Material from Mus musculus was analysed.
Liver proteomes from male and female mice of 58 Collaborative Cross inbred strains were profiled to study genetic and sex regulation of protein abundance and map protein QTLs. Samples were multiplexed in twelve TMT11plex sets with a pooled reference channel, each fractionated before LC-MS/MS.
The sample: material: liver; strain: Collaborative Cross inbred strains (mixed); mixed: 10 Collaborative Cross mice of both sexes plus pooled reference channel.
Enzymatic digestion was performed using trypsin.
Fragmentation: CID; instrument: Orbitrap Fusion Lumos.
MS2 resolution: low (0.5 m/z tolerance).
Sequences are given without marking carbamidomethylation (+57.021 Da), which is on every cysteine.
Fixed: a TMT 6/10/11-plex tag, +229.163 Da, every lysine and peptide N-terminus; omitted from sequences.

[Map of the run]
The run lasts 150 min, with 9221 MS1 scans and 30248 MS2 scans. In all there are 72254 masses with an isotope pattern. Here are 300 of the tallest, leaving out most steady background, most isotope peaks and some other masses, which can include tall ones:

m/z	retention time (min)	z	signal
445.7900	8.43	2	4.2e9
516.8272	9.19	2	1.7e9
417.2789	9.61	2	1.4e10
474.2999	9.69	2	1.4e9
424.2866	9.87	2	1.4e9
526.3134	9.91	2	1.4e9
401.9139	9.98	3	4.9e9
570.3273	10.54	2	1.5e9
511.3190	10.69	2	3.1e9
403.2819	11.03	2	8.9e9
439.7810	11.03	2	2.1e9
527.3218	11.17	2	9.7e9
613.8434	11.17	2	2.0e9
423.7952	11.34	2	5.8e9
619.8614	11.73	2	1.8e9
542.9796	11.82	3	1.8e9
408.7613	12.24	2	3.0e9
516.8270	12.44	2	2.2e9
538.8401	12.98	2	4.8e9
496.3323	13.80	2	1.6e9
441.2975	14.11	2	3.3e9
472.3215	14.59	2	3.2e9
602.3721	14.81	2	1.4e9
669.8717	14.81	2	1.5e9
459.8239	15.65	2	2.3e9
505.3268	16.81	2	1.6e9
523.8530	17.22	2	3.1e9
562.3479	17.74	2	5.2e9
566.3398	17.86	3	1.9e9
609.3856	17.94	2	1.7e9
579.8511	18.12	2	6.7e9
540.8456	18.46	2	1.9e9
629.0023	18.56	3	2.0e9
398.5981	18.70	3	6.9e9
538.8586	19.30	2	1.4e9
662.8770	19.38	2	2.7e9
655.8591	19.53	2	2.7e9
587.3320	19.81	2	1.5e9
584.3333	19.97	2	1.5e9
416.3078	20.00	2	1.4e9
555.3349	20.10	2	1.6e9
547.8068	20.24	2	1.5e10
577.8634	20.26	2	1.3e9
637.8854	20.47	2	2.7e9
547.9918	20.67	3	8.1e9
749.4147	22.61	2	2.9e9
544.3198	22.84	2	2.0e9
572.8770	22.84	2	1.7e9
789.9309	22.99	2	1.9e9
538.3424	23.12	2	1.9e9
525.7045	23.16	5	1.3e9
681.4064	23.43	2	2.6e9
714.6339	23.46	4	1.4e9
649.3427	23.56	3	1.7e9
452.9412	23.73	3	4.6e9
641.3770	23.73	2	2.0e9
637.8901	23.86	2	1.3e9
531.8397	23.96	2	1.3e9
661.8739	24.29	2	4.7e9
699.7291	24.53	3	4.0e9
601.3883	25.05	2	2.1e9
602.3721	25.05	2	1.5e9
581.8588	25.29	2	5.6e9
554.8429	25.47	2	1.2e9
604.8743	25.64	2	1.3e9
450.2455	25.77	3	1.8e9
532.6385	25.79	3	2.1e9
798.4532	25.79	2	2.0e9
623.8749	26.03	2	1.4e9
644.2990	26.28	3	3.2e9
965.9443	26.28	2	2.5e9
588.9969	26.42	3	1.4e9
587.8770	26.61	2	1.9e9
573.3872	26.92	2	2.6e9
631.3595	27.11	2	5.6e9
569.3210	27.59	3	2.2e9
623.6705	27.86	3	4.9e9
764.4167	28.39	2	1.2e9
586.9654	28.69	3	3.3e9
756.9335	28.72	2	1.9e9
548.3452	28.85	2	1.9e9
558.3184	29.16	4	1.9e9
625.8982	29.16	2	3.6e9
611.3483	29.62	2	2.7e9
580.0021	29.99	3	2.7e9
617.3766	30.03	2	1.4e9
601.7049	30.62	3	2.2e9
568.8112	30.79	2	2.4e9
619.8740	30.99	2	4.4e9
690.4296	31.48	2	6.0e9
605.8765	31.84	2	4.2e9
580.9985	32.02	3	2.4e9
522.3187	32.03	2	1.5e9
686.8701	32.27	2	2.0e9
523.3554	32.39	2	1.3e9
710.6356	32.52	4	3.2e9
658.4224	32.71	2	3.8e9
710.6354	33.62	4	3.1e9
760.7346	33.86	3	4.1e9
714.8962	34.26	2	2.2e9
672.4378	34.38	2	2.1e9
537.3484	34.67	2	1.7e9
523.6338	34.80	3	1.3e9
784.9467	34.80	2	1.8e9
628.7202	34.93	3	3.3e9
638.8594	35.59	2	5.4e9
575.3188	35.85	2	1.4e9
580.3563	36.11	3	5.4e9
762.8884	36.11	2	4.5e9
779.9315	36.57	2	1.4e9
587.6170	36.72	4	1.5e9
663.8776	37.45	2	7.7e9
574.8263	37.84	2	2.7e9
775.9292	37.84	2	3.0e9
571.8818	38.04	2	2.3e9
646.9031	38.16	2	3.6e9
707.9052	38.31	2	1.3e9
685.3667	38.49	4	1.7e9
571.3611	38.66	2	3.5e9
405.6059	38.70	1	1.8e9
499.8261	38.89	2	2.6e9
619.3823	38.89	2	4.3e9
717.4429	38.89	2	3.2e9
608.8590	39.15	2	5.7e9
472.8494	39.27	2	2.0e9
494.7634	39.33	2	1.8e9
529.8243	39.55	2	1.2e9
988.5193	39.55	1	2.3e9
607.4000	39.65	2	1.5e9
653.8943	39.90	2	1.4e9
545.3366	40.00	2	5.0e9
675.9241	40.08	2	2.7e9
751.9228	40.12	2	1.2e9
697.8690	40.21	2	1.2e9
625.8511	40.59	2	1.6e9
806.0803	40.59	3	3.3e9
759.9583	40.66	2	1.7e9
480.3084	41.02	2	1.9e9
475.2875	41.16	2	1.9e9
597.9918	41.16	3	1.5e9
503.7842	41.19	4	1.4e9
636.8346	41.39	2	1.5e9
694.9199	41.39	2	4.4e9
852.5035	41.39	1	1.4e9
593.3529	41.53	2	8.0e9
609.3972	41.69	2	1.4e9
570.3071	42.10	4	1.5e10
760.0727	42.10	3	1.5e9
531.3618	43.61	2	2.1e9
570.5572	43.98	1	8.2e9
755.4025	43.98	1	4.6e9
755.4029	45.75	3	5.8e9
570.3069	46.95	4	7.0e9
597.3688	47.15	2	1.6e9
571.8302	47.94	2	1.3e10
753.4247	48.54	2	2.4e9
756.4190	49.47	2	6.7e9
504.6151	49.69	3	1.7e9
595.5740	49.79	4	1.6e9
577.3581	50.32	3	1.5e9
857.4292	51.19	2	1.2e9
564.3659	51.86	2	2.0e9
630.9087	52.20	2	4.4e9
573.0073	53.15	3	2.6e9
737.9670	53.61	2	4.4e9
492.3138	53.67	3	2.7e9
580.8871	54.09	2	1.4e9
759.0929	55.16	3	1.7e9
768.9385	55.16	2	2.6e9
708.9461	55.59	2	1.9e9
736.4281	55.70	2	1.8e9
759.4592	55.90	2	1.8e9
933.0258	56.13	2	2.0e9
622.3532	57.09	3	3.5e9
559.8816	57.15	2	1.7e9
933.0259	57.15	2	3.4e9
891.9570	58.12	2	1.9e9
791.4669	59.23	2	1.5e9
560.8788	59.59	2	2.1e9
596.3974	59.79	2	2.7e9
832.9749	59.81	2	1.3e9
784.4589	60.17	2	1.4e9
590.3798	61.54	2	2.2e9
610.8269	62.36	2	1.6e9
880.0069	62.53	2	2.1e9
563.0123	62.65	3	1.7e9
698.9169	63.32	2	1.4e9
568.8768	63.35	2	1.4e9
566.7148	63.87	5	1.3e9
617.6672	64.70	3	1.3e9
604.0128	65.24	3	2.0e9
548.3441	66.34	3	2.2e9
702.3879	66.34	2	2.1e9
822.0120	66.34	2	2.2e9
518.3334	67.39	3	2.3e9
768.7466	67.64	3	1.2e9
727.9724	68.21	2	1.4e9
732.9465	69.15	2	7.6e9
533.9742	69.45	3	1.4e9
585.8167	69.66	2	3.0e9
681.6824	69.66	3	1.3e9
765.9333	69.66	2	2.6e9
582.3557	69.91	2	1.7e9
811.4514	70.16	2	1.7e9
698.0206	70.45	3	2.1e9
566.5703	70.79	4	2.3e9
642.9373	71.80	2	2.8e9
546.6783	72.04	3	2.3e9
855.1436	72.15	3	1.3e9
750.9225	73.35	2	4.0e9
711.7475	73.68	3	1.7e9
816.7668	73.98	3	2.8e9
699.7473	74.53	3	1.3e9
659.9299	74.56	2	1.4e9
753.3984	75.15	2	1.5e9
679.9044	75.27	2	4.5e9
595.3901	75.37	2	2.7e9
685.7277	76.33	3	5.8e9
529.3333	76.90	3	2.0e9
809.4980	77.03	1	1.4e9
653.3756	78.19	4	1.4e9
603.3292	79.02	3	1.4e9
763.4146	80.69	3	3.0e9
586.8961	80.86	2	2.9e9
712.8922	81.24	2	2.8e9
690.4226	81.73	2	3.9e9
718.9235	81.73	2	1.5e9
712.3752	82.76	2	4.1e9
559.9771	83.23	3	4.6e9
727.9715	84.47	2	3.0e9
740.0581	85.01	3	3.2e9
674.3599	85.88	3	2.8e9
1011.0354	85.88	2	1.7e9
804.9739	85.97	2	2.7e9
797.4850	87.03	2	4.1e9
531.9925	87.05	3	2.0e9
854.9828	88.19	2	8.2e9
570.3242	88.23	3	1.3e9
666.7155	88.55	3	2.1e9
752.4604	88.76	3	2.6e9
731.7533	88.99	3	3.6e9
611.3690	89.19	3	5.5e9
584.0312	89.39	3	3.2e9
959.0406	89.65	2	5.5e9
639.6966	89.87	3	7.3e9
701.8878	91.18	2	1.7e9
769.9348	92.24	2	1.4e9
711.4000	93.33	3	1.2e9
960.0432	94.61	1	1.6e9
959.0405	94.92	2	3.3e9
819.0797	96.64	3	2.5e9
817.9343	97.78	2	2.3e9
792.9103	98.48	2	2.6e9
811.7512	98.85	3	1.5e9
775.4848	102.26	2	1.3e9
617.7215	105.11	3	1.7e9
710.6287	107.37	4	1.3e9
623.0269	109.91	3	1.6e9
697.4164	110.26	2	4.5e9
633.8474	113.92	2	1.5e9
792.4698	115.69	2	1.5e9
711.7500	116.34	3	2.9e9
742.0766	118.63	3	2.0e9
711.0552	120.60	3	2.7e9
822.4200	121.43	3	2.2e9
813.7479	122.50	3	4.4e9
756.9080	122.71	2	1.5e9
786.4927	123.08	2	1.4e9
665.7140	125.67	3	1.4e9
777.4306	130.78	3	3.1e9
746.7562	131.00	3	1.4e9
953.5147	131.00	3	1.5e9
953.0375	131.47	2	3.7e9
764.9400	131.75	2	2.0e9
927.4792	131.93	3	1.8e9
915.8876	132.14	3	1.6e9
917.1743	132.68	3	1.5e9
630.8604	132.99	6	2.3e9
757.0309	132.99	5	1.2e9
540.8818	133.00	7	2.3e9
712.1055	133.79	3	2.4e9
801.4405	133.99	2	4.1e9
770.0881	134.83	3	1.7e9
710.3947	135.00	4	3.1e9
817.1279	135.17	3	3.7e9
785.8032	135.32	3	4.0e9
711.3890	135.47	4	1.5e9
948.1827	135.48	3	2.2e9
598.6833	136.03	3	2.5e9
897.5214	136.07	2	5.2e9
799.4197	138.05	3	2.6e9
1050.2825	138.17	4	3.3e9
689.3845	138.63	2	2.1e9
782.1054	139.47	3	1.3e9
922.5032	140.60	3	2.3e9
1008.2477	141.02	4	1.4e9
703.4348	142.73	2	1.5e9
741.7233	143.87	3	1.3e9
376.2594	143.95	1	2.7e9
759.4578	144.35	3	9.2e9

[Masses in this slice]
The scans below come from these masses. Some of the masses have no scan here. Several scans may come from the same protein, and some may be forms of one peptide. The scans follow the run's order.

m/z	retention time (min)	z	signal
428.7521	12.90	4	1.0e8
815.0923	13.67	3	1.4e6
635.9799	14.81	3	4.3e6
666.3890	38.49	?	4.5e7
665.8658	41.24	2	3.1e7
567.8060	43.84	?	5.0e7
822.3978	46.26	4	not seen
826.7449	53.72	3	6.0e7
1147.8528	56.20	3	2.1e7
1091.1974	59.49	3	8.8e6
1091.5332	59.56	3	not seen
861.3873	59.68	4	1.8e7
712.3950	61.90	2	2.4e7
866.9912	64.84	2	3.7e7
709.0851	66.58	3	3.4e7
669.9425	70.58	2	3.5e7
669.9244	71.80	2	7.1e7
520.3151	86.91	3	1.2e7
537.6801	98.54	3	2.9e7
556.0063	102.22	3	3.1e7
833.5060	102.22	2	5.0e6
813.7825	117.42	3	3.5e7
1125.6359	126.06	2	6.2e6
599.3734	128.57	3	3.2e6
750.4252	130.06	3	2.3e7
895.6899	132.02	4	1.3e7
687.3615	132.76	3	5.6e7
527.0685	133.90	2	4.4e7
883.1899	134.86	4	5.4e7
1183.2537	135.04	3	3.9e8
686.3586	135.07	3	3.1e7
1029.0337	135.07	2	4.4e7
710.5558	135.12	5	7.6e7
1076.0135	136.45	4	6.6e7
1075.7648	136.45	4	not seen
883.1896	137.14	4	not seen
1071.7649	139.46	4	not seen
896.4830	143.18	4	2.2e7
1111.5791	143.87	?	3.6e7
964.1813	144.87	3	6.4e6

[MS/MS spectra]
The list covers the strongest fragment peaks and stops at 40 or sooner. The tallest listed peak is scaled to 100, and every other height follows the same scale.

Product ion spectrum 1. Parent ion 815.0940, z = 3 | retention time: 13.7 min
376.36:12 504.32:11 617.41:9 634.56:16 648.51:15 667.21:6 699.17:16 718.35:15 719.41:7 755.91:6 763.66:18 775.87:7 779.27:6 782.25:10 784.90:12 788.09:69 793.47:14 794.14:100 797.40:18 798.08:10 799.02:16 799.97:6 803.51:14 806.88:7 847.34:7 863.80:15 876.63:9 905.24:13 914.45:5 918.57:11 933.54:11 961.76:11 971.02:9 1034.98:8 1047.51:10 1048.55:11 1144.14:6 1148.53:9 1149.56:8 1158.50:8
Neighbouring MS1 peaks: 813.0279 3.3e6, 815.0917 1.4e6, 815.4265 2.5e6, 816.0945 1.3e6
Call: VM[Oxidation]GGQSAGPQHTEAETIQK (almost certain)
Ion assignments:
376.36 y1
504.32 y2
617.41 y3
634.56 y9-18^2+
648.51 b11^2+
699.17 b12^2+
718.35 b5 or y4
755.91 y11^2+
763.66 b13^2+
784.90 y12^2+
799.02 b14^2+
847.34 y5
863.80 y14^2+ or b15^2+
876.63 b7
918.57 y6
933.54 b8
1034.98 b18^2+
1047.51 y7
1148.53 y8
1149.56 y8 isotope
1158.50 b10

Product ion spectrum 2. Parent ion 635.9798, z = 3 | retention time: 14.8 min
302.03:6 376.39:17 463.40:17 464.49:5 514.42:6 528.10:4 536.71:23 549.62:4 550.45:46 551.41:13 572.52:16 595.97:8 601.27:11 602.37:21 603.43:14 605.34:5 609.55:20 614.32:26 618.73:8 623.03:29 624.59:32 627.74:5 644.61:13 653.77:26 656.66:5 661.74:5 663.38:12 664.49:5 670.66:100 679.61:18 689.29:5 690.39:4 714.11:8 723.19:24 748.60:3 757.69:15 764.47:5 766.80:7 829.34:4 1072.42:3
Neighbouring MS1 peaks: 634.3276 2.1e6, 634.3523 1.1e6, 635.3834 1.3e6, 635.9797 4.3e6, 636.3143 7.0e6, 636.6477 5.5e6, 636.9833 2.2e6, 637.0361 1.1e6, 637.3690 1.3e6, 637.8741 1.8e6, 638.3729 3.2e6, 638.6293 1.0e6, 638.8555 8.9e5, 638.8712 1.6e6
Call: HSM[Oxidation]PPCDFSPEK (highly likely)
Ion assignments:
376.39 y1
595.97 y8-18^2+
601.27 b3
602.37 y3
609.55 b8^2+
653.77 y9^2+
689.29 y4

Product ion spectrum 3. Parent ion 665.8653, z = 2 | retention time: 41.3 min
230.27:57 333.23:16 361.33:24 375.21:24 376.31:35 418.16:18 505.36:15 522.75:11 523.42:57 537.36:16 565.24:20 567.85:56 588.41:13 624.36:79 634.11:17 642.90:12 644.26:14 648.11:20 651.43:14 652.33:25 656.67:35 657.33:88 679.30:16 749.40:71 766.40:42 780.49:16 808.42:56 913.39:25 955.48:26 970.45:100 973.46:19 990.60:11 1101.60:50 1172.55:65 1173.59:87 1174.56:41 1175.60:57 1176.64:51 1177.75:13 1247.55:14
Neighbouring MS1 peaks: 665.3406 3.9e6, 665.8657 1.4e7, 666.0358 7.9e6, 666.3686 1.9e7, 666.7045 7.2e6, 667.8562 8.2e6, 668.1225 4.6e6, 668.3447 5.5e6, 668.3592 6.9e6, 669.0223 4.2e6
Call: MGFNEFK (almost certain)
Ion assignments:
333.23 a1
361.33 b1
376.31 y1
418.16 b2
505.36 y2-18
523.42 y2
537.36 a3
565.24 b3
651.43 a4
652.33 y3
657.33 prec-18^2+
679.30 b4
766.40 y4
808.42 b5
913.39 y5
955.48 b6
970.45 y6

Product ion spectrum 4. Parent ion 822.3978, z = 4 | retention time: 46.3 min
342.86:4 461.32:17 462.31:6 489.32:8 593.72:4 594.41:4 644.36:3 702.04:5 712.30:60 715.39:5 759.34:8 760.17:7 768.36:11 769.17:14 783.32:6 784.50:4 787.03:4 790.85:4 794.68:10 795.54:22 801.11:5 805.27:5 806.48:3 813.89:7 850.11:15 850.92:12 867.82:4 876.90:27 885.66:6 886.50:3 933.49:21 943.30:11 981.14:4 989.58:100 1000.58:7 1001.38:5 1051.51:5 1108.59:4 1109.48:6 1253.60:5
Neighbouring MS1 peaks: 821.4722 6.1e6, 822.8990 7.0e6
Call: HAM[Oxidation]VVCQDTDDAYIPLNHMDPNQK (almost certain)
Ion assignments:
342.86 b4^2+
593.72 b8^2+
644.36 b9^2+
702.04 b10^2+
712.30 y10^2+
715.39 y4
759.34 b11^2+
768.36 y11^2+
783.32 b5
784.50 b5 isotope
794.68 b12^2+
850.11 y12^2+
885.66 y13^2+
943.30 y14^2+ or b6
1000.58 y15^2+
1108.59 y17^2+

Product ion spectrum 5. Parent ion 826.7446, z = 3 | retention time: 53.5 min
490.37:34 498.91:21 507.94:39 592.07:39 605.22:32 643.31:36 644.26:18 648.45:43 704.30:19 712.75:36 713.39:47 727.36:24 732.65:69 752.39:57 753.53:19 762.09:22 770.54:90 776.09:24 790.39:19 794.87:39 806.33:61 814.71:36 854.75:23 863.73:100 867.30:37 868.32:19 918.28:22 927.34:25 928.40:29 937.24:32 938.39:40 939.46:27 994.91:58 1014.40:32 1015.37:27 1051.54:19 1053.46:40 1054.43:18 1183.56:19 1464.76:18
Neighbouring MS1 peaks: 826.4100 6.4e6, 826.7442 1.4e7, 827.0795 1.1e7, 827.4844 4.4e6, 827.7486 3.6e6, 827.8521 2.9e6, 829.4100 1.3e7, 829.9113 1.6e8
Call: FHEFHSPALEDADFDNK as its M+1 isotope (highly likely)
Ion assignments:
490.37 y2
507.94 b6^2+
592.07 y8^2+ or b8^2+
605.22 y3
643.31 b3
644.26 b3 isotope
648.45 b9^2+ or y9^2+
704.30 b10-18^2+ or b10-17^2+
712.75 b10^2+
732.65 y11^2+
752.39 y4
753.53 y4 isotope
770.54 b11^2+
776.09 y12^2+
790.39 b4
806.33 b12^2+
863.73 b13^2+
867.30 y5
868.32 y5 isotope
918.28 y14^2+
927.34 b5
928.40 b14-18^2+ or b14-17^2+
937.24 b14^2+
938.39 y6
939.46 y6 isotope
994.91 b15^2+
1014.40 b6
1051.54 b16^2+
1053.46 y7
1054.43 y7 isotope

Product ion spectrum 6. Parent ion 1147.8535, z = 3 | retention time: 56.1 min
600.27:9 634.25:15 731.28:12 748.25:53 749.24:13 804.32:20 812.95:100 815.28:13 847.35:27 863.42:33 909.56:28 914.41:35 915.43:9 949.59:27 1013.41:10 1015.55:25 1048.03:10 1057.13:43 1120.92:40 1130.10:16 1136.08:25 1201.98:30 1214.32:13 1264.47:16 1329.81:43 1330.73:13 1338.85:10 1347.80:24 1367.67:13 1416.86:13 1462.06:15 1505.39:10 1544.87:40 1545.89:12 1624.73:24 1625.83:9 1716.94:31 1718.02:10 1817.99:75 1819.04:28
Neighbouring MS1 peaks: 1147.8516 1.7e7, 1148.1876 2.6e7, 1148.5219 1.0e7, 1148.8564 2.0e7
Call: GVDVSQVTWQSQGDTPCSCCIVNNSNGSR (almost certain)
Ion assignments:
600.27 b4
634.25 y6
731.28 y7-17
748.25 y7
749.24 y7 isotope
812.95 y14^2+
815.28 b6
847.35 y8
863.42 y15^2+
909.56 b15^2+
914.41 b7
915.43 b7 isotope
949.59 y17^2+
1013.41 y18^2+
1015.55 b8
1048.03 y19-18^2+
1057.13 y19^2+
1120.92 y20^2+
1201.98 b9
1214.32 y21^2+
1264.47 y22^2+
1329.81 b10
1330.73 b10 isotope
1338.85 b22-18^2+
1347.80 b22^2+
1367.67 y12
1416.86 b11
1505.39 b25^2+
1544.87 b12
1545.89 b12 isotope
1624.73 y14
1625.83 y14 isotope
1716.94 b14
1718.02 b14 isotope
1817.99 b15
1819.04 b15 isotope

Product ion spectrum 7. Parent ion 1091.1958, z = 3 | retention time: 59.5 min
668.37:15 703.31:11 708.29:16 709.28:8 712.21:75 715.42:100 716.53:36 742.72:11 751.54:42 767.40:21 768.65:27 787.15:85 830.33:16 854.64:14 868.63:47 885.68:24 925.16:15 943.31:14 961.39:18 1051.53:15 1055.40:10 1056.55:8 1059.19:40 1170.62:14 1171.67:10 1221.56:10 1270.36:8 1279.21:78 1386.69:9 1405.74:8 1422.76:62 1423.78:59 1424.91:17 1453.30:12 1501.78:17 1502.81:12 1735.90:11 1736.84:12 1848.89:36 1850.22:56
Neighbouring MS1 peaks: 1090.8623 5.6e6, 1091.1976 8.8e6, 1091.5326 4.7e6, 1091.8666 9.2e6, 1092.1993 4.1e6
Against scan 4, this peptide measures about 15.00 Da lighter. The peaks in common include scan 4's y4 and y10^2+. Moved by the same mass, divided by the ion's charge: scan 4's b11^2+ to 751.54, b12^2+ to 787.15.
Call: HAMVVCQDTDDAYIPLN[Deamidated]HMDPNQK (more likely than not)
Ion assignments:
668.37 b4
712.21 y10^2+
715.42 y4
716.53 y4 isotope
751.54 b11^2+
767.40 b5
787.15 b12^2+
830.33 y5
868.63 b13^2+
885.68 b21^3+ or y13^2+
925.16 b14^2+
943.31 y14^2+ or y6-18
961.39 y6
1051.53 y16^2+
1055.40 b7
1056.55 b7 isotope
1170.62 b8
1171.67 b8 isotope
1221.56 b19^2+
1270.36 b20-18^2+
1279.21 b20^2+
1386.69 b10
1405.74 y10-18
1453.30 y23^2+
1501.78 b11
1502.81 b11 isotope
1735.90 b13
1736.84 b13 isotope
1848.89 b14

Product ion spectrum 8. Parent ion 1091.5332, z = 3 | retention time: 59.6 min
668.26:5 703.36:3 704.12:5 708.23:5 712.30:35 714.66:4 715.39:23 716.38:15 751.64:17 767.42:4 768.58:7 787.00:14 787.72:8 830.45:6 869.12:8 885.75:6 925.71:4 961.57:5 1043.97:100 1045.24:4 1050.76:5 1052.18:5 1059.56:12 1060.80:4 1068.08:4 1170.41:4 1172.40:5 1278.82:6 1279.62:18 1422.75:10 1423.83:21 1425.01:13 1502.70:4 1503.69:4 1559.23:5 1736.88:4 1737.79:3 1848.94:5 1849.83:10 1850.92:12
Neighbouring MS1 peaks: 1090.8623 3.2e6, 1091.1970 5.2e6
Call: HAMVVCQDTDDAYIPLNHMDPNQK as its M+2 isotope (highly likely)
Ion assignments:
668.26 b4
712.30 y10^2+
715.39 y4
751.64 b11^2+
767.42 b5
768.58 y11^2+
787.00 b12^2+
830.45 y5
961.57 y6
1170.41 b8
1278.82 b20^2+
1422.75 y10
1848.94 b14

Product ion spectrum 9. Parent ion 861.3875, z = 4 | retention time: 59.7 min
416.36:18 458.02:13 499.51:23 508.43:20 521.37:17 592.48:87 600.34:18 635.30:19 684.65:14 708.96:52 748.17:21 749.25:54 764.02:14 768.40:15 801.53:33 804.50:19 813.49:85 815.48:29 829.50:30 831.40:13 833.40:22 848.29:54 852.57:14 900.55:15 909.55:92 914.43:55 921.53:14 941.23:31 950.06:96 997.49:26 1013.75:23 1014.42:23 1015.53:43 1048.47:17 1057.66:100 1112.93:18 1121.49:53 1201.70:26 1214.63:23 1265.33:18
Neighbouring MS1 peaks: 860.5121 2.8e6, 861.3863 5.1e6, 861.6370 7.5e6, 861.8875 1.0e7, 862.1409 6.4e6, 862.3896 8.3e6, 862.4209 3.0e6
Compared with scan 6, this peptide measures about 0.98 Da heavier. Recurring here: that scan's b6, b7, b8, b9, b15^2+, y17^2+, y18^2+ and y21^2+.
Call: GVDVSQVTWQSQGDTPCSCCIVNNSN[Deamidated]GSR (highly likely)
Ion assignments:
508.43 b8^2+
521.37 y5
600.34 b4
635.30 y6
708.96 b11^2+
749.25 y7
801.53 b13^2+
804.50 y14-18^2+
813.49 y14^2+
815.48 b6
831.40 y8-17
848.29 y8
900.55 b15-18^2+
909.55 b15^2+
914.43 b7
921.53 y16^2+
950.06 y17^2+
997.49 b8-18
1013.75 y18^2+
1015.53 b8
1048.47 y19-18^2+
1057.66 y19^2+
1121.49 y10
1201.70 b9
1214.63 y21^2+
1265.33 y22^2+

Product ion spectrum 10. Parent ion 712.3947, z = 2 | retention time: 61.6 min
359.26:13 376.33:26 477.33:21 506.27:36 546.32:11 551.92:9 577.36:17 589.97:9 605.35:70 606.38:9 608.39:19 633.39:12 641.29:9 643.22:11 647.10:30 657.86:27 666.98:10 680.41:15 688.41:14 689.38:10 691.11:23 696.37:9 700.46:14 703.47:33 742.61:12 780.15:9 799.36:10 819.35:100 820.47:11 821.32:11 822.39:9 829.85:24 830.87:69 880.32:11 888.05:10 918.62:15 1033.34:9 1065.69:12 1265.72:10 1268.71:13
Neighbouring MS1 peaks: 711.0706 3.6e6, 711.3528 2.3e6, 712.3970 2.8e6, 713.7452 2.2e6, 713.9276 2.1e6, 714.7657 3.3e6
Call: EFVPWCK (highly likely)
Ion assignments:
359.26 b1
376.33 y1
506.27 b2
577.36 a3
605.35 b3
606.38 b3 isotope
703.47 prec-18^2+
819.35 y4
820.47 y4 isotope
918.62 y5
1065.69 y6

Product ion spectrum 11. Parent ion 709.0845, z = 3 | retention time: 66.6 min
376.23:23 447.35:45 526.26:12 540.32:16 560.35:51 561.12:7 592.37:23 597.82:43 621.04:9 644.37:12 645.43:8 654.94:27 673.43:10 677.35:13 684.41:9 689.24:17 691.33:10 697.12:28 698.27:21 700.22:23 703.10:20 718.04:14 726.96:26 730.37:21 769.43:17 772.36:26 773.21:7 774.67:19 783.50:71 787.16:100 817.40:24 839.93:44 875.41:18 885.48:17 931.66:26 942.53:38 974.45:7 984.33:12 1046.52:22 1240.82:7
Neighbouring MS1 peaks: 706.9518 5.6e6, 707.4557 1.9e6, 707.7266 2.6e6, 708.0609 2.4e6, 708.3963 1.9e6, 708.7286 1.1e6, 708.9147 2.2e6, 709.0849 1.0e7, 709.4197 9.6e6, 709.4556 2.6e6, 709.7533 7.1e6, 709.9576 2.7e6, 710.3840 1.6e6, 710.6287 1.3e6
Call: LTTVQIGHDNSGLLAK (almost certain)
Ion assignments:
376.23 y1
447.35 y2
540.32 b8^2+
560.35 y3
592.37 y9^2+
597.82 b9^2+
621.04 y10^2+
644.37 b4
654.94 b10^2+
673.43 y4
677.35 y11^2+
703.10 prec-18^3+
718.04 b12-18^2+
726.96 b12^2+
730.37 y5
772.36 b5
773.21 b5 isotope
783.50 b13^2+
817.40 y6
839.93 b14^2+
875.41 b15^2+
885.48 b6
931.66 y7
942.53 b7
1046.52 y8
1240.82 y10

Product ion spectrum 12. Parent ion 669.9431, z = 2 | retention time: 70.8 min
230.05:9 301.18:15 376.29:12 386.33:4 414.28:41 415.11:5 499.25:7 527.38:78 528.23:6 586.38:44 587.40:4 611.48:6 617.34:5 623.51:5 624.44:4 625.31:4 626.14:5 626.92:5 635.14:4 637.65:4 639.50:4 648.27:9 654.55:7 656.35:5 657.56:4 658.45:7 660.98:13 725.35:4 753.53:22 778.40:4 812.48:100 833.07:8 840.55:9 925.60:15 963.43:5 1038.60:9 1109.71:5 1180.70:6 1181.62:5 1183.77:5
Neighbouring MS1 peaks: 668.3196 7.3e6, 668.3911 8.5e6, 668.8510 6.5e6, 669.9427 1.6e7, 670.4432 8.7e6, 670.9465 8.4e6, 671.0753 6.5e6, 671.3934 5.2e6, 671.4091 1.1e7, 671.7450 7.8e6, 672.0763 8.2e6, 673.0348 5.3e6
Call: ALLPEPLK (almost certain)
Ion assignments:
301.18 b1
376.29 y1
386.33 a2
414.28 b2
415.11 b2 isotope
499.25 a3
527.38 b3
528.23 b3 isotope
586.38 y3
587.40 y3 isotope
624.44 b4
660.98 prec-18^2+
753.53 b5
812.48 y5
925.60 y6
1038.60 y7

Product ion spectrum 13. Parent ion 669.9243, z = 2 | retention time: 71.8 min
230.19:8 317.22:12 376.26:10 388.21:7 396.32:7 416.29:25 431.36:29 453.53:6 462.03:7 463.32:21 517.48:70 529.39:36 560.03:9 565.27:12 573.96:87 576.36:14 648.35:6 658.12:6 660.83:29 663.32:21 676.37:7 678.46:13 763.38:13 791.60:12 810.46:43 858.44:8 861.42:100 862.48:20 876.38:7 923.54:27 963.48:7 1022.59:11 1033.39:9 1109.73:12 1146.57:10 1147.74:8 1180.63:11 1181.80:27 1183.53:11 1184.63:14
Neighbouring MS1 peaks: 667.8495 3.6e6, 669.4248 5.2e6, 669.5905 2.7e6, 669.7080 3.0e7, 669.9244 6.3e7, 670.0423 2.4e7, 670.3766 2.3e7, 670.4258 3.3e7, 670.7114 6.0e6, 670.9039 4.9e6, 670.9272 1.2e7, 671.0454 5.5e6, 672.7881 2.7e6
Call: SVIFSLSK (almost certain)
Ion assignments:
317.22 b1
376.26 y1
388.21 a2
416.29 b2
463.32 y2
529.39 b3
576.36 y3
648.35 a4
660.83 prec-18^2+
663.32 y4
676.37 b4
763.38 b5
810.46 y5
858.44 b6-18
876.38 b6
923.54 y6
963.48 b7
1022.59 y7

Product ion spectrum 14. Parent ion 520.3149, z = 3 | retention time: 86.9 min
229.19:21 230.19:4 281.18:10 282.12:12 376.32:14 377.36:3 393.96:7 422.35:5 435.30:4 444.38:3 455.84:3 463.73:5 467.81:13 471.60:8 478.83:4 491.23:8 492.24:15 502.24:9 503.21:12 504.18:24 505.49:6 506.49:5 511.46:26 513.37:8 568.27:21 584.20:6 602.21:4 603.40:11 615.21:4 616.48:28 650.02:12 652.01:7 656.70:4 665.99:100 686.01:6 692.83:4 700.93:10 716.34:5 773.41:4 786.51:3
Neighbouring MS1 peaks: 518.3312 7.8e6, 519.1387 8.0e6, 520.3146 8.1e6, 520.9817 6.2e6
Call: IFILGPSHHVPL (almost certain)
Ion assignments:
229.19 y2
282.12 y8^3+
393.96 y7^2+
422.35 y8^2+
478.83 y9^2+
602.21 y5
603.40 b3
616.48 b9^2+
665.99 b10^2+
716.34 b4
773.41 b5
786.51 y7

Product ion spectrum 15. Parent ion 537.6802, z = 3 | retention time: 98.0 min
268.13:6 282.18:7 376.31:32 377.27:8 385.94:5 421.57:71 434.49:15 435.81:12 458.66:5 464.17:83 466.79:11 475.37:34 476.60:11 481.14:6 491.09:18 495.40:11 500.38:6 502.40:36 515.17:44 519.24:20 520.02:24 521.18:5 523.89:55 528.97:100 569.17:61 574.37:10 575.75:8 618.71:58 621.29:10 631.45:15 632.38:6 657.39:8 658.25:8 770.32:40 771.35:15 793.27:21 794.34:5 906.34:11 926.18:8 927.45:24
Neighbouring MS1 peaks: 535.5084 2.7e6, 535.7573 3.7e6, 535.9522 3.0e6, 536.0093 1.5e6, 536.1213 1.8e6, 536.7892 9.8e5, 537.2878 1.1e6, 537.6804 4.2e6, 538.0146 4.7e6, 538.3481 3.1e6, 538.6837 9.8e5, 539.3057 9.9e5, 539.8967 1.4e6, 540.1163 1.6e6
Call: ADGALLPIGVVK (almost certain)
Ion assignments:
376.31 y1
377.27 y1 isotope
385.94 b6^2+
421.57 y6^2+
434.49 b7^2+
475.37 y2
491.09 b8^2+
519.24 b9^2+
569.17 b10^2+
574.37 y3
618.71 b11^2+
631.45 y4
632.38 y4 isotope
657.39 b5

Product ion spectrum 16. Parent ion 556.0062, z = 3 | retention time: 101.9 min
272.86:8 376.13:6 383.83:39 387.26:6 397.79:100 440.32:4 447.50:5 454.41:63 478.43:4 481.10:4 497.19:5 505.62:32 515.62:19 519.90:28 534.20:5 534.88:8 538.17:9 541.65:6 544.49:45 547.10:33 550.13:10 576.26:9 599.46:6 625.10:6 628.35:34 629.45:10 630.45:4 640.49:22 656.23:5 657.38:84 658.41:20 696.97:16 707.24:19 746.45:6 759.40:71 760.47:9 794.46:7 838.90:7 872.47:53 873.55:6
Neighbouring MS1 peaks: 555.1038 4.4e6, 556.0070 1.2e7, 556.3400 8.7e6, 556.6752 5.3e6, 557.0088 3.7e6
Call: VTNLHLMLQLVR (almost certain)
Ion assignments:
387.26 y3
397.79 b5^2+
454.41 b6^2+
505.62 y8^2+
519.90 b7^2+
550.13 prec-18^3+
576.26 b8^2+
628.35 y5
629.45 y5 isotope
640.49 b9^2+
657.38 b4
658.41 b4 isotope
696.97 b10^2+
746.45 b11^2+
759.40 y6
760.47 y6 isotope
794.46 b5
872.47 y7
873.55 y7 isotope

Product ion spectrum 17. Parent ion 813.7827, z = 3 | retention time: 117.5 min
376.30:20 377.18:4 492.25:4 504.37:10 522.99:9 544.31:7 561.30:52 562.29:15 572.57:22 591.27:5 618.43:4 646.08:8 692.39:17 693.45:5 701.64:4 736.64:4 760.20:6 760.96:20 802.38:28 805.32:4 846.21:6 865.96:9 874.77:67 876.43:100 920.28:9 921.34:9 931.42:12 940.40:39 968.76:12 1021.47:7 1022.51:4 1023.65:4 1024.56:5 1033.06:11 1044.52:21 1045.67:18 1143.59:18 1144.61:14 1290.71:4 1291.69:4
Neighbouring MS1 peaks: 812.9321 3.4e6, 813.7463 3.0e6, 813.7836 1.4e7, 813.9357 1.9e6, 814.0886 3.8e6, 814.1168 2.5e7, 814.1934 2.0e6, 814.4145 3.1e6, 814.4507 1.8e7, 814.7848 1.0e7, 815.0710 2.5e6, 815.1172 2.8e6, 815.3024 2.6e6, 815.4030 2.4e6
Call: TQSNTLGIVFQTDLMGQK (almost certain)
Ion assignments:
376.30 y1
377.18 y1 isotope
504.37 y2
522.99 b8^2+
544.31 y3-17
561.30 y3
562.29 y3 isotope
572.57 b9^2+
646.08 b10^2+
692.39 y4
693.45 y4 isotope
805.32 y5
874.77 b14^2+
920.28 y6
931.42 b7
940.40 b15^2+
968.76 b16^2+
1021.47 y7
1022.51 y7 isotope
1023.65 b17-18^2+
1044.52 b8
1143.59 b9
1144.61 b9 isotope
1290.71 b10

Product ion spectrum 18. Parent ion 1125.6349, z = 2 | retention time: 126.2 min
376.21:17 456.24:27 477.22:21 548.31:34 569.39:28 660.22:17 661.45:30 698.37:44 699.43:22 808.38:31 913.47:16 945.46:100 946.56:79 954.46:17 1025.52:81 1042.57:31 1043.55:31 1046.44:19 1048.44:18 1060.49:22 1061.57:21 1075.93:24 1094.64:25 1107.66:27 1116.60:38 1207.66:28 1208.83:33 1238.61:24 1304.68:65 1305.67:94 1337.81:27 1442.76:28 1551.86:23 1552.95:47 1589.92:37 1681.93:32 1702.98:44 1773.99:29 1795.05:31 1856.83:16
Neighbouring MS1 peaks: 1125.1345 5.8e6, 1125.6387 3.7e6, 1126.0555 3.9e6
Call: LLLESQEFDHFLATK as its M+1 isotope (highly likely)
Ion assignments:
376.21 y1
456.24 b2
477.22 y2
548.31 y3
569.39 b3
661.45 y4
698.37 b4
699.43 b4 isotope
808.38 y5
913.47 b6
945.46 y6
954.46 y14^2+
1025.52 b7-17
1042.57 b7
1060.49 y7
1207.66 y8
1304.68 b9
1551.86 y11
1856.83 b14-17

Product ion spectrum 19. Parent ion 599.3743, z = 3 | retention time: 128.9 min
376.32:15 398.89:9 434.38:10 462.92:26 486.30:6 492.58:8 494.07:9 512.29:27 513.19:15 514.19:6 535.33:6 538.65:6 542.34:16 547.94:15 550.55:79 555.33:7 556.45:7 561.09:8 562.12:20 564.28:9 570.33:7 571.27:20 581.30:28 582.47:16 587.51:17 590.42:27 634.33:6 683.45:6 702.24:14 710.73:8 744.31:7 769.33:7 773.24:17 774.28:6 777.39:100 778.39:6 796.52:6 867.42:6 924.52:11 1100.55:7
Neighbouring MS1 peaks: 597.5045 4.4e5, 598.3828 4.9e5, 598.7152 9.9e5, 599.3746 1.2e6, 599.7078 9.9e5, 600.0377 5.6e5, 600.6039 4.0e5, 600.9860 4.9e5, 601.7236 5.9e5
Call: IVQLLAGVADQT[Dehydrated]K (more likely than not); else IVQLLAGVAD[Dehydrated]QTK (less likely)
These differ only in where the modification sits.
Ion assignments for the leading candidate:
376.32 y1
398.89 b5^2+
434.38 b6^2+
462.92 b7^2+
512.29 b8^2+
542.34 a3
547.94 b9^2+
570.33 b3
587.51 y3
683.45 b4
702.24 y4
773.24 y5
774.28 y5 isotope
796.52 b5
867.42 b6
924.52 b7

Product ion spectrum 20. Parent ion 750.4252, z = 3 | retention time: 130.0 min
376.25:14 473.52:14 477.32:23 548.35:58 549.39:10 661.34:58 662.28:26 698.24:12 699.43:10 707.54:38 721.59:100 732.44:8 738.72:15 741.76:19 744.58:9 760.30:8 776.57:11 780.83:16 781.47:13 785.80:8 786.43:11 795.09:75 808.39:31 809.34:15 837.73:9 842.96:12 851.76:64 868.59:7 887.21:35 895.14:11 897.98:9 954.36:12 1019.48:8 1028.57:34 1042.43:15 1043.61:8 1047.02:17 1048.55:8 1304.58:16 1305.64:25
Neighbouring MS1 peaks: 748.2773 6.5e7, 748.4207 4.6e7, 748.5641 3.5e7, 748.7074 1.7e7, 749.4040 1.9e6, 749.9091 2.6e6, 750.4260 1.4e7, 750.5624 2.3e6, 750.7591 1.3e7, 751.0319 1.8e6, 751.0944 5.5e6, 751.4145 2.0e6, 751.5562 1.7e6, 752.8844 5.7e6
Call: LLLESQEFDHFLATK (almost certain)
Ion assignments:
376.25 y1
473.52 y6^2+
477.32 y2
548.35 y3
549.39 y3 isotope
661.34 y4
662.28 y4 isotope
698.24 b4
721.59 b10^2+
744.58 prec-18^3+
776.57 y11^2+
785.80 b11-18^2+
795.09 b11^2+
808.39 y5
809.34 y5 isotope
851.76 b12^2+
887.21 b13^2+
954.36 y14^2+
1042.43 b7
1043.61 b7 isotope
1304.58 b9

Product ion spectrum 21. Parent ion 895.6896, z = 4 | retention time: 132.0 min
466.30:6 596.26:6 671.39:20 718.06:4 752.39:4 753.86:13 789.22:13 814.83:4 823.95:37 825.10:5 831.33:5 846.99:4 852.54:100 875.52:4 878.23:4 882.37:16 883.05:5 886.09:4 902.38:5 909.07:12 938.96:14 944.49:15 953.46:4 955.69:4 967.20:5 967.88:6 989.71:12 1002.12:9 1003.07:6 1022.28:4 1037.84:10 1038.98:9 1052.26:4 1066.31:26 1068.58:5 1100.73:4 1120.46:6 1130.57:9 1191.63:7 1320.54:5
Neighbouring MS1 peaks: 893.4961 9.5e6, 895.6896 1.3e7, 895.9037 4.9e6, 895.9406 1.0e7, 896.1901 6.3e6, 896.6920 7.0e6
Call: GATLVCAW[Dioxidation]AEEGADALGPDGQLLHSDAFPPPR (highly likely)
Ion assignments:
466.30 y4
671.39 b5
718.06 y13^2+
789.22 b13^2+
823.95 y15^2+
831.33 b6
852.54 y16^2+
882.37 b15^2+
902.38 b7
909.07 y17^2+
938.96 b16^2+
944.49 y18^2+
1002.12 y19^2+
1037.84 y20^2+
1066.31 y21^2+
1120.46 b8
1130.57 y22^2+
1191.63 b9
1320.54 b10

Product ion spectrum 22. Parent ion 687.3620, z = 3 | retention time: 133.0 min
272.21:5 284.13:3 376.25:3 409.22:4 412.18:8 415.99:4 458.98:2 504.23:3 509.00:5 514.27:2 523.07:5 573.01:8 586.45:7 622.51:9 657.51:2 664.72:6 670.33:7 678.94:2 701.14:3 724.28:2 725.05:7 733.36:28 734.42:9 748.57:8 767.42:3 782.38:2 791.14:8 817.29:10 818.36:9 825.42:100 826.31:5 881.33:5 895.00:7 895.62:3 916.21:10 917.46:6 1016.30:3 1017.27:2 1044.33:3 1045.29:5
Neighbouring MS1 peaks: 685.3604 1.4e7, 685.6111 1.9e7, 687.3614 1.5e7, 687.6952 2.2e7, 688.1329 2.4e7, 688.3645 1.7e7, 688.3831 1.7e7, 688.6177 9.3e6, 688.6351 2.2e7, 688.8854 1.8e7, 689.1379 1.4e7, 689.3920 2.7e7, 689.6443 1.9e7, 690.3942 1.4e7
Call: IENFPWQVFFNHPR (almost certain)
Ion assignments:
272.21 y2
458.98 y7^2+
573.01 b7^2+
586.45 b3
622.51 b8^2+
670.33 y5
733.36 b4
734.42 b4 isotope
817.29 y6
895.00 b12^2+
916.21 y7

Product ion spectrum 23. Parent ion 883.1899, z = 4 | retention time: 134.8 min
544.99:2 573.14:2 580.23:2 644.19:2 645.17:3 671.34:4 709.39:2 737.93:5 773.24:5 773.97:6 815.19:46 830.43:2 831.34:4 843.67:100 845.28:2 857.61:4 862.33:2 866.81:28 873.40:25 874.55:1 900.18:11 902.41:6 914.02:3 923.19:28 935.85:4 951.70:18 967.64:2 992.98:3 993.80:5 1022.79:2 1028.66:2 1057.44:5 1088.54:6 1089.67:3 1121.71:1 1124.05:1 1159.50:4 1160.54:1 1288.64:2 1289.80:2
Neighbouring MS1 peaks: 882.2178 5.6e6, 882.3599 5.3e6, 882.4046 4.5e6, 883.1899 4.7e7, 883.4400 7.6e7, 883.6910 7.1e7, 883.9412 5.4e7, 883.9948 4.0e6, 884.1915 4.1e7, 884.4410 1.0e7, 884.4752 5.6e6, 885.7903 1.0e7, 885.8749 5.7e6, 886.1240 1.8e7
Call: GATLVCAWAEEGADALGPDGQLLHSD[Dehydrated]AFPPPR (less likely); else GATLVCAWAEEGADALGPD[Dehydrated]GQLLHSDAFPPPR (less likely); else GATLVCAWAEEGADALGPDGQLLHS[Dehydrated]DAFPPPR (less likely)
These differ only in where the modification sits.
Ion assignments for the leading candidate:
671.34 b5
815.19 y15^2+ or y24^3+
831.34 b6
843.67 y16^2+
866.81 b15^2+
900.18 y17^2+
902.41 b7
914.02 b16-18^2+
923.19 b16^2+
951.70 b17^2+
992.98 y19^2+
1088.54 b8
1089.67 b8 isotope
1159.50 b9
1160.54 b9 isotope

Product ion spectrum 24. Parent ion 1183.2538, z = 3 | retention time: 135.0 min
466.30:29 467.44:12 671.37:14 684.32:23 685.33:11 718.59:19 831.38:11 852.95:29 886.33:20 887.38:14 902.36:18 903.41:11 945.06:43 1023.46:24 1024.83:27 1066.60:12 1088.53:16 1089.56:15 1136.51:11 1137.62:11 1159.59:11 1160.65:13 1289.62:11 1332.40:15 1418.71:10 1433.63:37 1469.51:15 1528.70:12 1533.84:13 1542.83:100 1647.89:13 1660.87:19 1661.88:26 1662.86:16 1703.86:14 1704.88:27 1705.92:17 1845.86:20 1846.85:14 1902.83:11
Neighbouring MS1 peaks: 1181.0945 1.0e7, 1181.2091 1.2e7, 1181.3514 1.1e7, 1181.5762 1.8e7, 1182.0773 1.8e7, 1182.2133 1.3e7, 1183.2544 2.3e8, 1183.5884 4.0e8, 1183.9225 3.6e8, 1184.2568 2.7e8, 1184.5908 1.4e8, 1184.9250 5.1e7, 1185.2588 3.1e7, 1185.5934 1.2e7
Against scan 21, the neutral mass is about 31.99 Da lighter. Recurring here: that scan's b5, b6, b7 and y4. Shifted by that mass: scan 21's b8 to 1088.53, b9 to 1159.59.
Call: GATLVCAWAEEGADALGPDGQLLHSDAFPPPR (highly likely)
Ion assignments:
466.30 y4
467.44 y4 isotope
671.37 b5
684.32 y6
685.33 y6 isotope
831.38 b6
886.33 y8
887.38 y8 isotope
902.36 b7
903.41 b7 isotope
1023.46 y9
1088.53 b8
1136.51 y10
1159.59 b9
1660.87 b14
1703.86 y16

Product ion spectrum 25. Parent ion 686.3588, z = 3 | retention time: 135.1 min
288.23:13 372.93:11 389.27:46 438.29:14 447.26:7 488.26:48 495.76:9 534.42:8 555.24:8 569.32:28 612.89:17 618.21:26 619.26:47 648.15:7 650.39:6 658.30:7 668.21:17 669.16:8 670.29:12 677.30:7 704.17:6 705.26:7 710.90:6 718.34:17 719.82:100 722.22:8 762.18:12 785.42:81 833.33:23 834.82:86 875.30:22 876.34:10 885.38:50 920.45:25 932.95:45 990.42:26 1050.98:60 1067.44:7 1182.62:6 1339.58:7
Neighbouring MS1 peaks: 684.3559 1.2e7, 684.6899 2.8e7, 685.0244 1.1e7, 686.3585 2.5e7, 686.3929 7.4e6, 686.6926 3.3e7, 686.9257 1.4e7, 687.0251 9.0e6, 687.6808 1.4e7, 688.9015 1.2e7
Call: SGMISGLDFSDVMVTIR (almost certain)
Ion assignments:
288.23 y2
389.27 y3
438.29 b7^2+
488.26 y4
495.76 b8^2+
534.42 y9^2+
569.32 b9^2+
612.89 b10^2+
618.21 b4
619.26 y5
648.15 y11^2+
668.21 y12-17^2+ or y12-18^2+
670.29 b11^2+
705.26 b5
710.90 b12-18^2+
718.34 y6
719.82 b12^2+
762.18 b6
785.42 b13^2+
833.33 y7
834.82 b14^2+
875.30 b7
876.34 b7 isotope
885.38 b15^2+
920.45 y8
932.95 b16-18^2+
990.42 b8
1067.44 y9
1182.62 y10
1339.58 b11

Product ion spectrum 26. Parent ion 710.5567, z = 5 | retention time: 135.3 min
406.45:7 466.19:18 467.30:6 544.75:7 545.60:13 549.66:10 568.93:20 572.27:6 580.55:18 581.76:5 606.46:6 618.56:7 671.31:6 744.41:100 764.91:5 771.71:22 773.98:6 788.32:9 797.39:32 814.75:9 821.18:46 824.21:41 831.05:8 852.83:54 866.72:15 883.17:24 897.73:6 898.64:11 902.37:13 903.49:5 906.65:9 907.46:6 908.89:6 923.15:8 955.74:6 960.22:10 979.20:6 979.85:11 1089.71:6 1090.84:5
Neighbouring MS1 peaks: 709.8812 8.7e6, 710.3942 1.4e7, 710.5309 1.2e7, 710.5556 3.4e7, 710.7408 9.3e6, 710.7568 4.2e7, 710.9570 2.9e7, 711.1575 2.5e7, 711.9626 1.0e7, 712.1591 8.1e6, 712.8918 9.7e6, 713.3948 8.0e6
Call: GATLVCAWAEEGADALGPDGQLLHSDAFPPPR as its M+1 isotope (highly likely)
Ion assignments:
466.19 y4
467.30 y4 isotope
568.93 y10^2+ or y16^3+
572.27 b4
606.46 y17^3+
671.31 b5
797.39 y23^3+
821.18 y24^3+
824.21 y15^2+
831.05 b14^2+ or b6
852.83 y16^2+
902.37 b7
903.49 b7 isotope
906.65 y26^3+
908.89 y17^2+
923.15 b16^2+

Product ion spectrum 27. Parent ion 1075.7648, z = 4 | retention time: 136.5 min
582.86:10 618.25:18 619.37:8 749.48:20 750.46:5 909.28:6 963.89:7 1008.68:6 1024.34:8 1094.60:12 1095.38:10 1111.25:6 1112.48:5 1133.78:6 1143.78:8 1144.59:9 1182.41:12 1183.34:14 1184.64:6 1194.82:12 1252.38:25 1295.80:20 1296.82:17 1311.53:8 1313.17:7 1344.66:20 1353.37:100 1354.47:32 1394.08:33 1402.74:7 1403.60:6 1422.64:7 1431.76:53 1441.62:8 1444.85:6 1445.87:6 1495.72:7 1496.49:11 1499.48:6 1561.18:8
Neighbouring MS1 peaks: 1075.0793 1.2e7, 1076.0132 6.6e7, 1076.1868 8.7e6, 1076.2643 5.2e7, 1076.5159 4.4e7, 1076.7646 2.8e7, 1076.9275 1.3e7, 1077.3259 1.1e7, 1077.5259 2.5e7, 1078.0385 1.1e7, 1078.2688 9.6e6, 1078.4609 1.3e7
Call: FLQMCDSAEEGVDSDTVNM[Oxidation]FVVHPTTPAQYFHLLR (highly likely)
Ion assignments:
618.25 b3
619.37 b3 isotope
749.48 b4 or b11^2+
909.28 b5
1024.34 b6
1111.25 b7
1143.78 y19^2+
1144.59 y9
1182.41 b8
1184.64 y31^3+
1252.38 b20-18^2+
1311.53 b9
1422.64 b10-18
1495.72 y26^2+

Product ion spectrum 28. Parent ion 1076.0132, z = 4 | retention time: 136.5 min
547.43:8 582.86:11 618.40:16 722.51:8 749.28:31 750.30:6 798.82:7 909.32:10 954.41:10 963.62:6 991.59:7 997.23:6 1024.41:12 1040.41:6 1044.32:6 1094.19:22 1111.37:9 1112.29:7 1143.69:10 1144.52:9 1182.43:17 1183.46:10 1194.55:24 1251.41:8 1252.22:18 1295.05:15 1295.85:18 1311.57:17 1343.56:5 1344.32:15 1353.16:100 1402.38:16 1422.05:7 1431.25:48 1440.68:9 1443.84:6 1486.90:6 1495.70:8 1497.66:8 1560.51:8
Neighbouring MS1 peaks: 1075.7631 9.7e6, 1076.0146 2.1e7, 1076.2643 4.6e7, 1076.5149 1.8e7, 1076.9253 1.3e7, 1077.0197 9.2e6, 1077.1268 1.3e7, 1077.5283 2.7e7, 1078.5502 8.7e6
Compared with scan 27, the neutral mass is about 0.99 Da heavier. The peaks in common include scan 27's b3, b5, b6, b7, b8 and y26^2+.
Call: FLQMCDSAEEGVDSDTVN[Deamidated]M[Oxidation]FVVHPTTPAQYFHLLR (about even); else FLQMCDSAEEGVDSDTVNM[Oxidation]FVVHPTTPAQYFHLLR as its M+1 isotope (less likely)
Either deamidation, or the instrument picked a heavier isotope.
Ion assignments for the leading candidate:
618.40 b3
722.51 y12^2+
749.28 b4
750.30 b4 isotope
798.82 b12^2+
909.32 b5
954.41 y25^3+ or y16-18^2+
963.62 y16^2+
1024.41 b6
1040.41 y27^3+
1111.37 b7
1112.29 b7 isotope
1182.43 b8
1183.46 b8 isotope
1194.55 y20^2+
1252.22 y21^2+
1295.85 y22^2+
1311.57 b9 or b21^2+
1353.16 y23^2+
1402.38 y24^2+
1422.05 y25-18^2+
1431.25 y25^2+
1440.68 b10
1443.84 y12
1495.70 y26^2+
1497.66 b11
1560.51 y27^2+

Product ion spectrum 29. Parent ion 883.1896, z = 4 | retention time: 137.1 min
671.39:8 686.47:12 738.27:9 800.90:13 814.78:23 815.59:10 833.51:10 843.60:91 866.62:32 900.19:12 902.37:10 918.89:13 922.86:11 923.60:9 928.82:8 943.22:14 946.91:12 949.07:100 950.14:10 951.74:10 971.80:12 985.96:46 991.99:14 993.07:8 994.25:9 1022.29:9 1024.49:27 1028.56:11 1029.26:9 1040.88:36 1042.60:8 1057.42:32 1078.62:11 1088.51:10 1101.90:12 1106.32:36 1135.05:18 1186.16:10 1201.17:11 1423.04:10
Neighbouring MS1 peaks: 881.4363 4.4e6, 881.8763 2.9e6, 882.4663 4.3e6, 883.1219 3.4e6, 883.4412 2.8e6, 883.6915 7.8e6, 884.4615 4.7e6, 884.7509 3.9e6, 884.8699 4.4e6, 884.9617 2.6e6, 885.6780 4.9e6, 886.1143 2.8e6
Call: GATLVCAWAEEGADALGPDGQLLHSD[Dehydrated]AFPPPR (less likely); else GATLVCAWAEEGADALGPDGQLLHS[Dehydrated]DAFPPPR (less likely); else GATLVCAWAEEGADALGPD[Dehydrated]GQLLHSDAFPPPR (less likely)
These differ only in where the modification sits.
Ion assignments for the leading candidate:
671.39 b5
814.78 y24^3+ or y15^2+
843.60 y16^2+
866.62 b15^2+
900.19 y17^2+
902.37 b7
922.86 b16^2+
951.74 b17^2+
1028.56 y20^2+
1057.42 b19^2+ or y21^2+
1088.51 b8
1186.16 y23^2+

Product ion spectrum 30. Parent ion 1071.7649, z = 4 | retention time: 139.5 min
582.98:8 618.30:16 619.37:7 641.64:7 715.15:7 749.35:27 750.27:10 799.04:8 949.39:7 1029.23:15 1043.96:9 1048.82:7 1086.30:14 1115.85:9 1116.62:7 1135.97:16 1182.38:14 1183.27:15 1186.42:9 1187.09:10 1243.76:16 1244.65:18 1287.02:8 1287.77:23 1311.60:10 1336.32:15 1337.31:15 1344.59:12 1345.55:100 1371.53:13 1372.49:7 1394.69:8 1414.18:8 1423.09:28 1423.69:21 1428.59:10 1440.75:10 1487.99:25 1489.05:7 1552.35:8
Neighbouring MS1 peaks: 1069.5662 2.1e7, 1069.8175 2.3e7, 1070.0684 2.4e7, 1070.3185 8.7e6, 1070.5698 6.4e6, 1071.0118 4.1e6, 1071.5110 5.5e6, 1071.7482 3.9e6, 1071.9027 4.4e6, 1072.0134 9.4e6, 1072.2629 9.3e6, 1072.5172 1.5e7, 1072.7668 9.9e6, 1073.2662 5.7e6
Relative to scan 27, the neutral mass is about 16.00 Da lighter. Shared peaks include scan 27's b3, b8 and b9. Shifted by that mass, divided by the ion's charge: that scan's y19^2+ to 1135.97.
Call: FLQMCDSAEEGVDSDTVNMFVVHPTTPAQYFHLLR (highly likely)
Ion assignments:
618.30 b3
619.37 b3 isotope
749.35 b4
750.27 b4 isotope
799.04 b12^2+
1029.23 y17^2+
1086.30 y18^2+
1135.97 y19^2+
1182.38 b8
1186.42 y20^2+
1243.76 y21^2+
1244.65 b20-18^2+
1287.02 y22^2+
1311.60 b9
1344.59 y23^2+
1394.69 y24^2+
1423.09 y25^2+
1423.69 b10-17
1440.75 b10

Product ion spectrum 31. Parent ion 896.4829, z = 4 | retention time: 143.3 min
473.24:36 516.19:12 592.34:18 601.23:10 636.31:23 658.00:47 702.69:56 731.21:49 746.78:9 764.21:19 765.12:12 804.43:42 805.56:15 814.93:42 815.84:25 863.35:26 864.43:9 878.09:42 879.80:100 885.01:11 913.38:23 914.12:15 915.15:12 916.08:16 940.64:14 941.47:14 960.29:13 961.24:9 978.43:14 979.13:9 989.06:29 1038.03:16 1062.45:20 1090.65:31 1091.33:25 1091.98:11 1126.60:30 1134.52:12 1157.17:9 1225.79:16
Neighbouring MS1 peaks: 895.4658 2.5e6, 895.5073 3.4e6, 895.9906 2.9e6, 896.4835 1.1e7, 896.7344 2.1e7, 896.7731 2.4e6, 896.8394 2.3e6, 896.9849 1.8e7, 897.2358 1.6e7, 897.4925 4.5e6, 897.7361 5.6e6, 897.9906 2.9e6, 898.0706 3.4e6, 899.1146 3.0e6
Call: DTLNTSVATSIAGFFAEPIQGVN[Deamidated]GVVQYPK (more likely than not)
Ion assignments:
473.24 y2
636.31 y3
764.21 y4
804.43 b14^2+
814.93 y13^2+
863.35 y5
864.43 y5 isotope
878.09 b15^2+
913.38 b16^2+
960.29 b7
961.24 b7 isotope
978.43 b17^2+
1062.45 y17^2+
1090.65 y18^2+
1134.52 y8

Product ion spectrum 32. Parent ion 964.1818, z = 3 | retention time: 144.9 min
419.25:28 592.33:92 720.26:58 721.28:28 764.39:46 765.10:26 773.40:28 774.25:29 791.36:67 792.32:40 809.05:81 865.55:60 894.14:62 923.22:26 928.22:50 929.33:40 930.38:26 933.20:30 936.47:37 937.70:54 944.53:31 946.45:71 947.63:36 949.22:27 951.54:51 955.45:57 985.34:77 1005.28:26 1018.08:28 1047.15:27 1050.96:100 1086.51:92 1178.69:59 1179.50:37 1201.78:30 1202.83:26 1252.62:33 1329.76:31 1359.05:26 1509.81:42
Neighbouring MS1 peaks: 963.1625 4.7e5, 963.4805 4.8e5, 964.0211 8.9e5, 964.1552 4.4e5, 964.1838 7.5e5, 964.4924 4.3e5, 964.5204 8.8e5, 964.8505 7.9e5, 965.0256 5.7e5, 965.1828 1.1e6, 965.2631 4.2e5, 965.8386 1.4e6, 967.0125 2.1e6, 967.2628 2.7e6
Call: NGSGLDWATAETLALGSLLAQGFNVR (highly likely)
Ion assignments:
592.33 y5
720.26 y6
721.28 y6 isotope
764.39 b13-18^2+
773.40 b6 or b13^2+
774.25 y7-17
791.36 y7
792.32 y7 isotope
809.05 b14^2+
865.55 b15^2+
894.14 b16^2+
937.70 b17^2+
1050.96 b19^2+
1086.51 b20^2+
1178.69 b22^2+
1252.62 b23^2+
1359.05 b25^2+

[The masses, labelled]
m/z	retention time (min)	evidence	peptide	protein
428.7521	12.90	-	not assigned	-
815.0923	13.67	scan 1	VM[Oxidation]GGQSAGPQHTEAETIQK	Uso1
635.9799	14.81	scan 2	HSM[Oxidation]PPCDFSPEK	Agxt2
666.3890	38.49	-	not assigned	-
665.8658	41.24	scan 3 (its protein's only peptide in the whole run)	MGFNEFK	Gca (or a close relative) (rests on one peptide)
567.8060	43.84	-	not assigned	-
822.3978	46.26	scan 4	HAM[Oxidation]VVCQDTDDAYIPLNHMDPNQK	Dhtkd1
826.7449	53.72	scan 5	FHEFHSPALEDADFDNK as its M+1 isotope	-
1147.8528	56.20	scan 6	GVDVSQVTWQSQGDTPCSCCIVNNSNGSR	Khk
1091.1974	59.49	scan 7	HAMVVCQDTDDAYIPLN[Deamidated]HMDPNQK (uncertain)	Dhtkd1, if the peptide is right
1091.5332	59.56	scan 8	HAMVVCQDTDDAYIPLNHMDPNQK as its M+2 isotope	Dhtkd1
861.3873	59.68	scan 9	GVDVSQVTWQSQGDTPCSCCIVNNSN[Deamidated]GSR	Khk
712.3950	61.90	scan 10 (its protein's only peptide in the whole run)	EFVPWCK	Coq10a (rests on one peptide)
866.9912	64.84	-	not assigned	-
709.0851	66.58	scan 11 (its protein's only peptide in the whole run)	LTTVQIGHDNSGLLAK	Dennd5b (rests on one peptide)
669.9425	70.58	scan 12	ALLPEPLK	Agxt2
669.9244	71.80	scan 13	SVIFSLSK	Khk
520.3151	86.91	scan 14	IFILGPSHHVPL	Memo1
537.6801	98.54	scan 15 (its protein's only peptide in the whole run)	ADGALLPIGVVK	Icam1 (rests on one peptide)
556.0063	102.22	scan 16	VTNLHLMLQLVR	Uso1
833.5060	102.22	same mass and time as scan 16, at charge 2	VTNLHLMLQLVR	Uso1
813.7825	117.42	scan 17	TQSNTLGIVFQTDLMGQK	C1s1 (or a close relative)
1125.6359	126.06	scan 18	LLLESQEFDHFLATK as its M+1 isotope	Dhtkd1
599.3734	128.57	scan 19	IVQLLAGVADQT[Dehydrated]K (site uncertain)	Slc25a12
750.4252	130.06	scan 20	LLLESQEFDHFLATK	Dhtkd1
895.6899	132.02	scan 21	GATLVCAW[Dioxidation]AEEGADALGPDGQLLHSDAFPPPR	Khk
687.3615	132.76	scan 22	IENFPWQVFFNHPR	C1s1
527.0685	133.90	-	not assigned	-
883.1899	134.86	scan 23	GATLVCAWAEEGADALGPDGQLLHSD[Dehydrated]AFPPPR (only a guess)	Khk, if the peptide is right
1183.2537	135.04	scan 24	GATLVCAWAEEGADALGPDGQLLHSDAFPPPR	Khk
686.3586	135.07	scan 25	SGMISGLDFSDVMVTIR	Slc25a12
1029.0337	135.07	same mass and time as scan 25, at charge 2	SGMISGLDFSDVMVTIR	Slc25a12
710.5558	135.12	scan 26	GATLVCAWAEEGADALGPDGQLLHSDAFPPPR as its M+1 isotope	Khk
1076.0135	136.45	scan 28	FLQMCDSAEEGVDSDTVN[Deamidated]M[Oxidation]FVVHPTTPAQYFHLLR (uncertain)	Dhtkd1, if the peptide is right
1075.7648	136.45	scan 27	FLQMCDSAEEGVDSDTVNM[Oxidation]FVVHPTTPAQYFHLLR	Dhtkd1
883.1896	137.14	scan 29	GATLVCAWAEEGADALGPDGQLLHSD[Dehydrated]AFPPPR (only a guess)	Khk, if the peptide is right
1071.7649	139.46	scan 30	FLQMCDSAEEGVDSDTVNMFVVHPTTPAQYFHLLR	Dhtkd1
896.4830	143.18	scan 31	DTLNTSVATSIAGFFAEPIQGVN[Deamidated]GVVQYPK (uncertain)	Agxt2, if the peptide is right
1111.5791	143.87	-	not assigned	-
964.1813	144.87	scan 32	NGSGLDWATAETLALGSLLAQGFNVR	Dhtkd1

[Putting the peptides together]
- Scans 1 and 16: 2 peptides of General vesicular transport factor p115 (Uso1, Q9Z1Z0). These scans cover residues 7-25 and 277-288 of its 959 residues.
- Scans 2 and 12: 2 peptides of Alanine--glyoxylate aminotransferase 2, mitochondrial (Agxt2, Q3UEG6). These scans cover residues 45-56 and 154-161 of its 513 residues. Scan 31 may belong here too.
- Scans 4, 8, 18, 20, 27, 30 and 32: 4 peptides of 2-oxoadipate dehydrogenase complex component E1 (Dhtkd1, A2ATU0). These scans cover residues 170-184, 566-591, 606-629 and 717-751 of its 921 residues. Scans 7 and 28 may belong here too.
- Scans 6, 9, 13, 21, 24 and 26: 3 peptides of Ketohexokinase (Khk, P97328). These scans cover residues 80-108, 218-249 and 263-270 of its 298 residues. Scans 23 and 29 may belong here too.
- Scans 17 and 22: 2 peptides of Complement C1s-1 subcomponent (C1s1, Q8CG14). These scans cover residues 263-280 and 446-459 of its 688 residues. 1 of the peptides could also come from a close relative.
- Scans 19 and 25: 2 peptides of Electrogenic aspartate/glutamate antiporter SLC25A12, mitochondrial (Slc25a12, Q8BH59). These scans cover residues 56-68 and 174-190 of its 677 residues.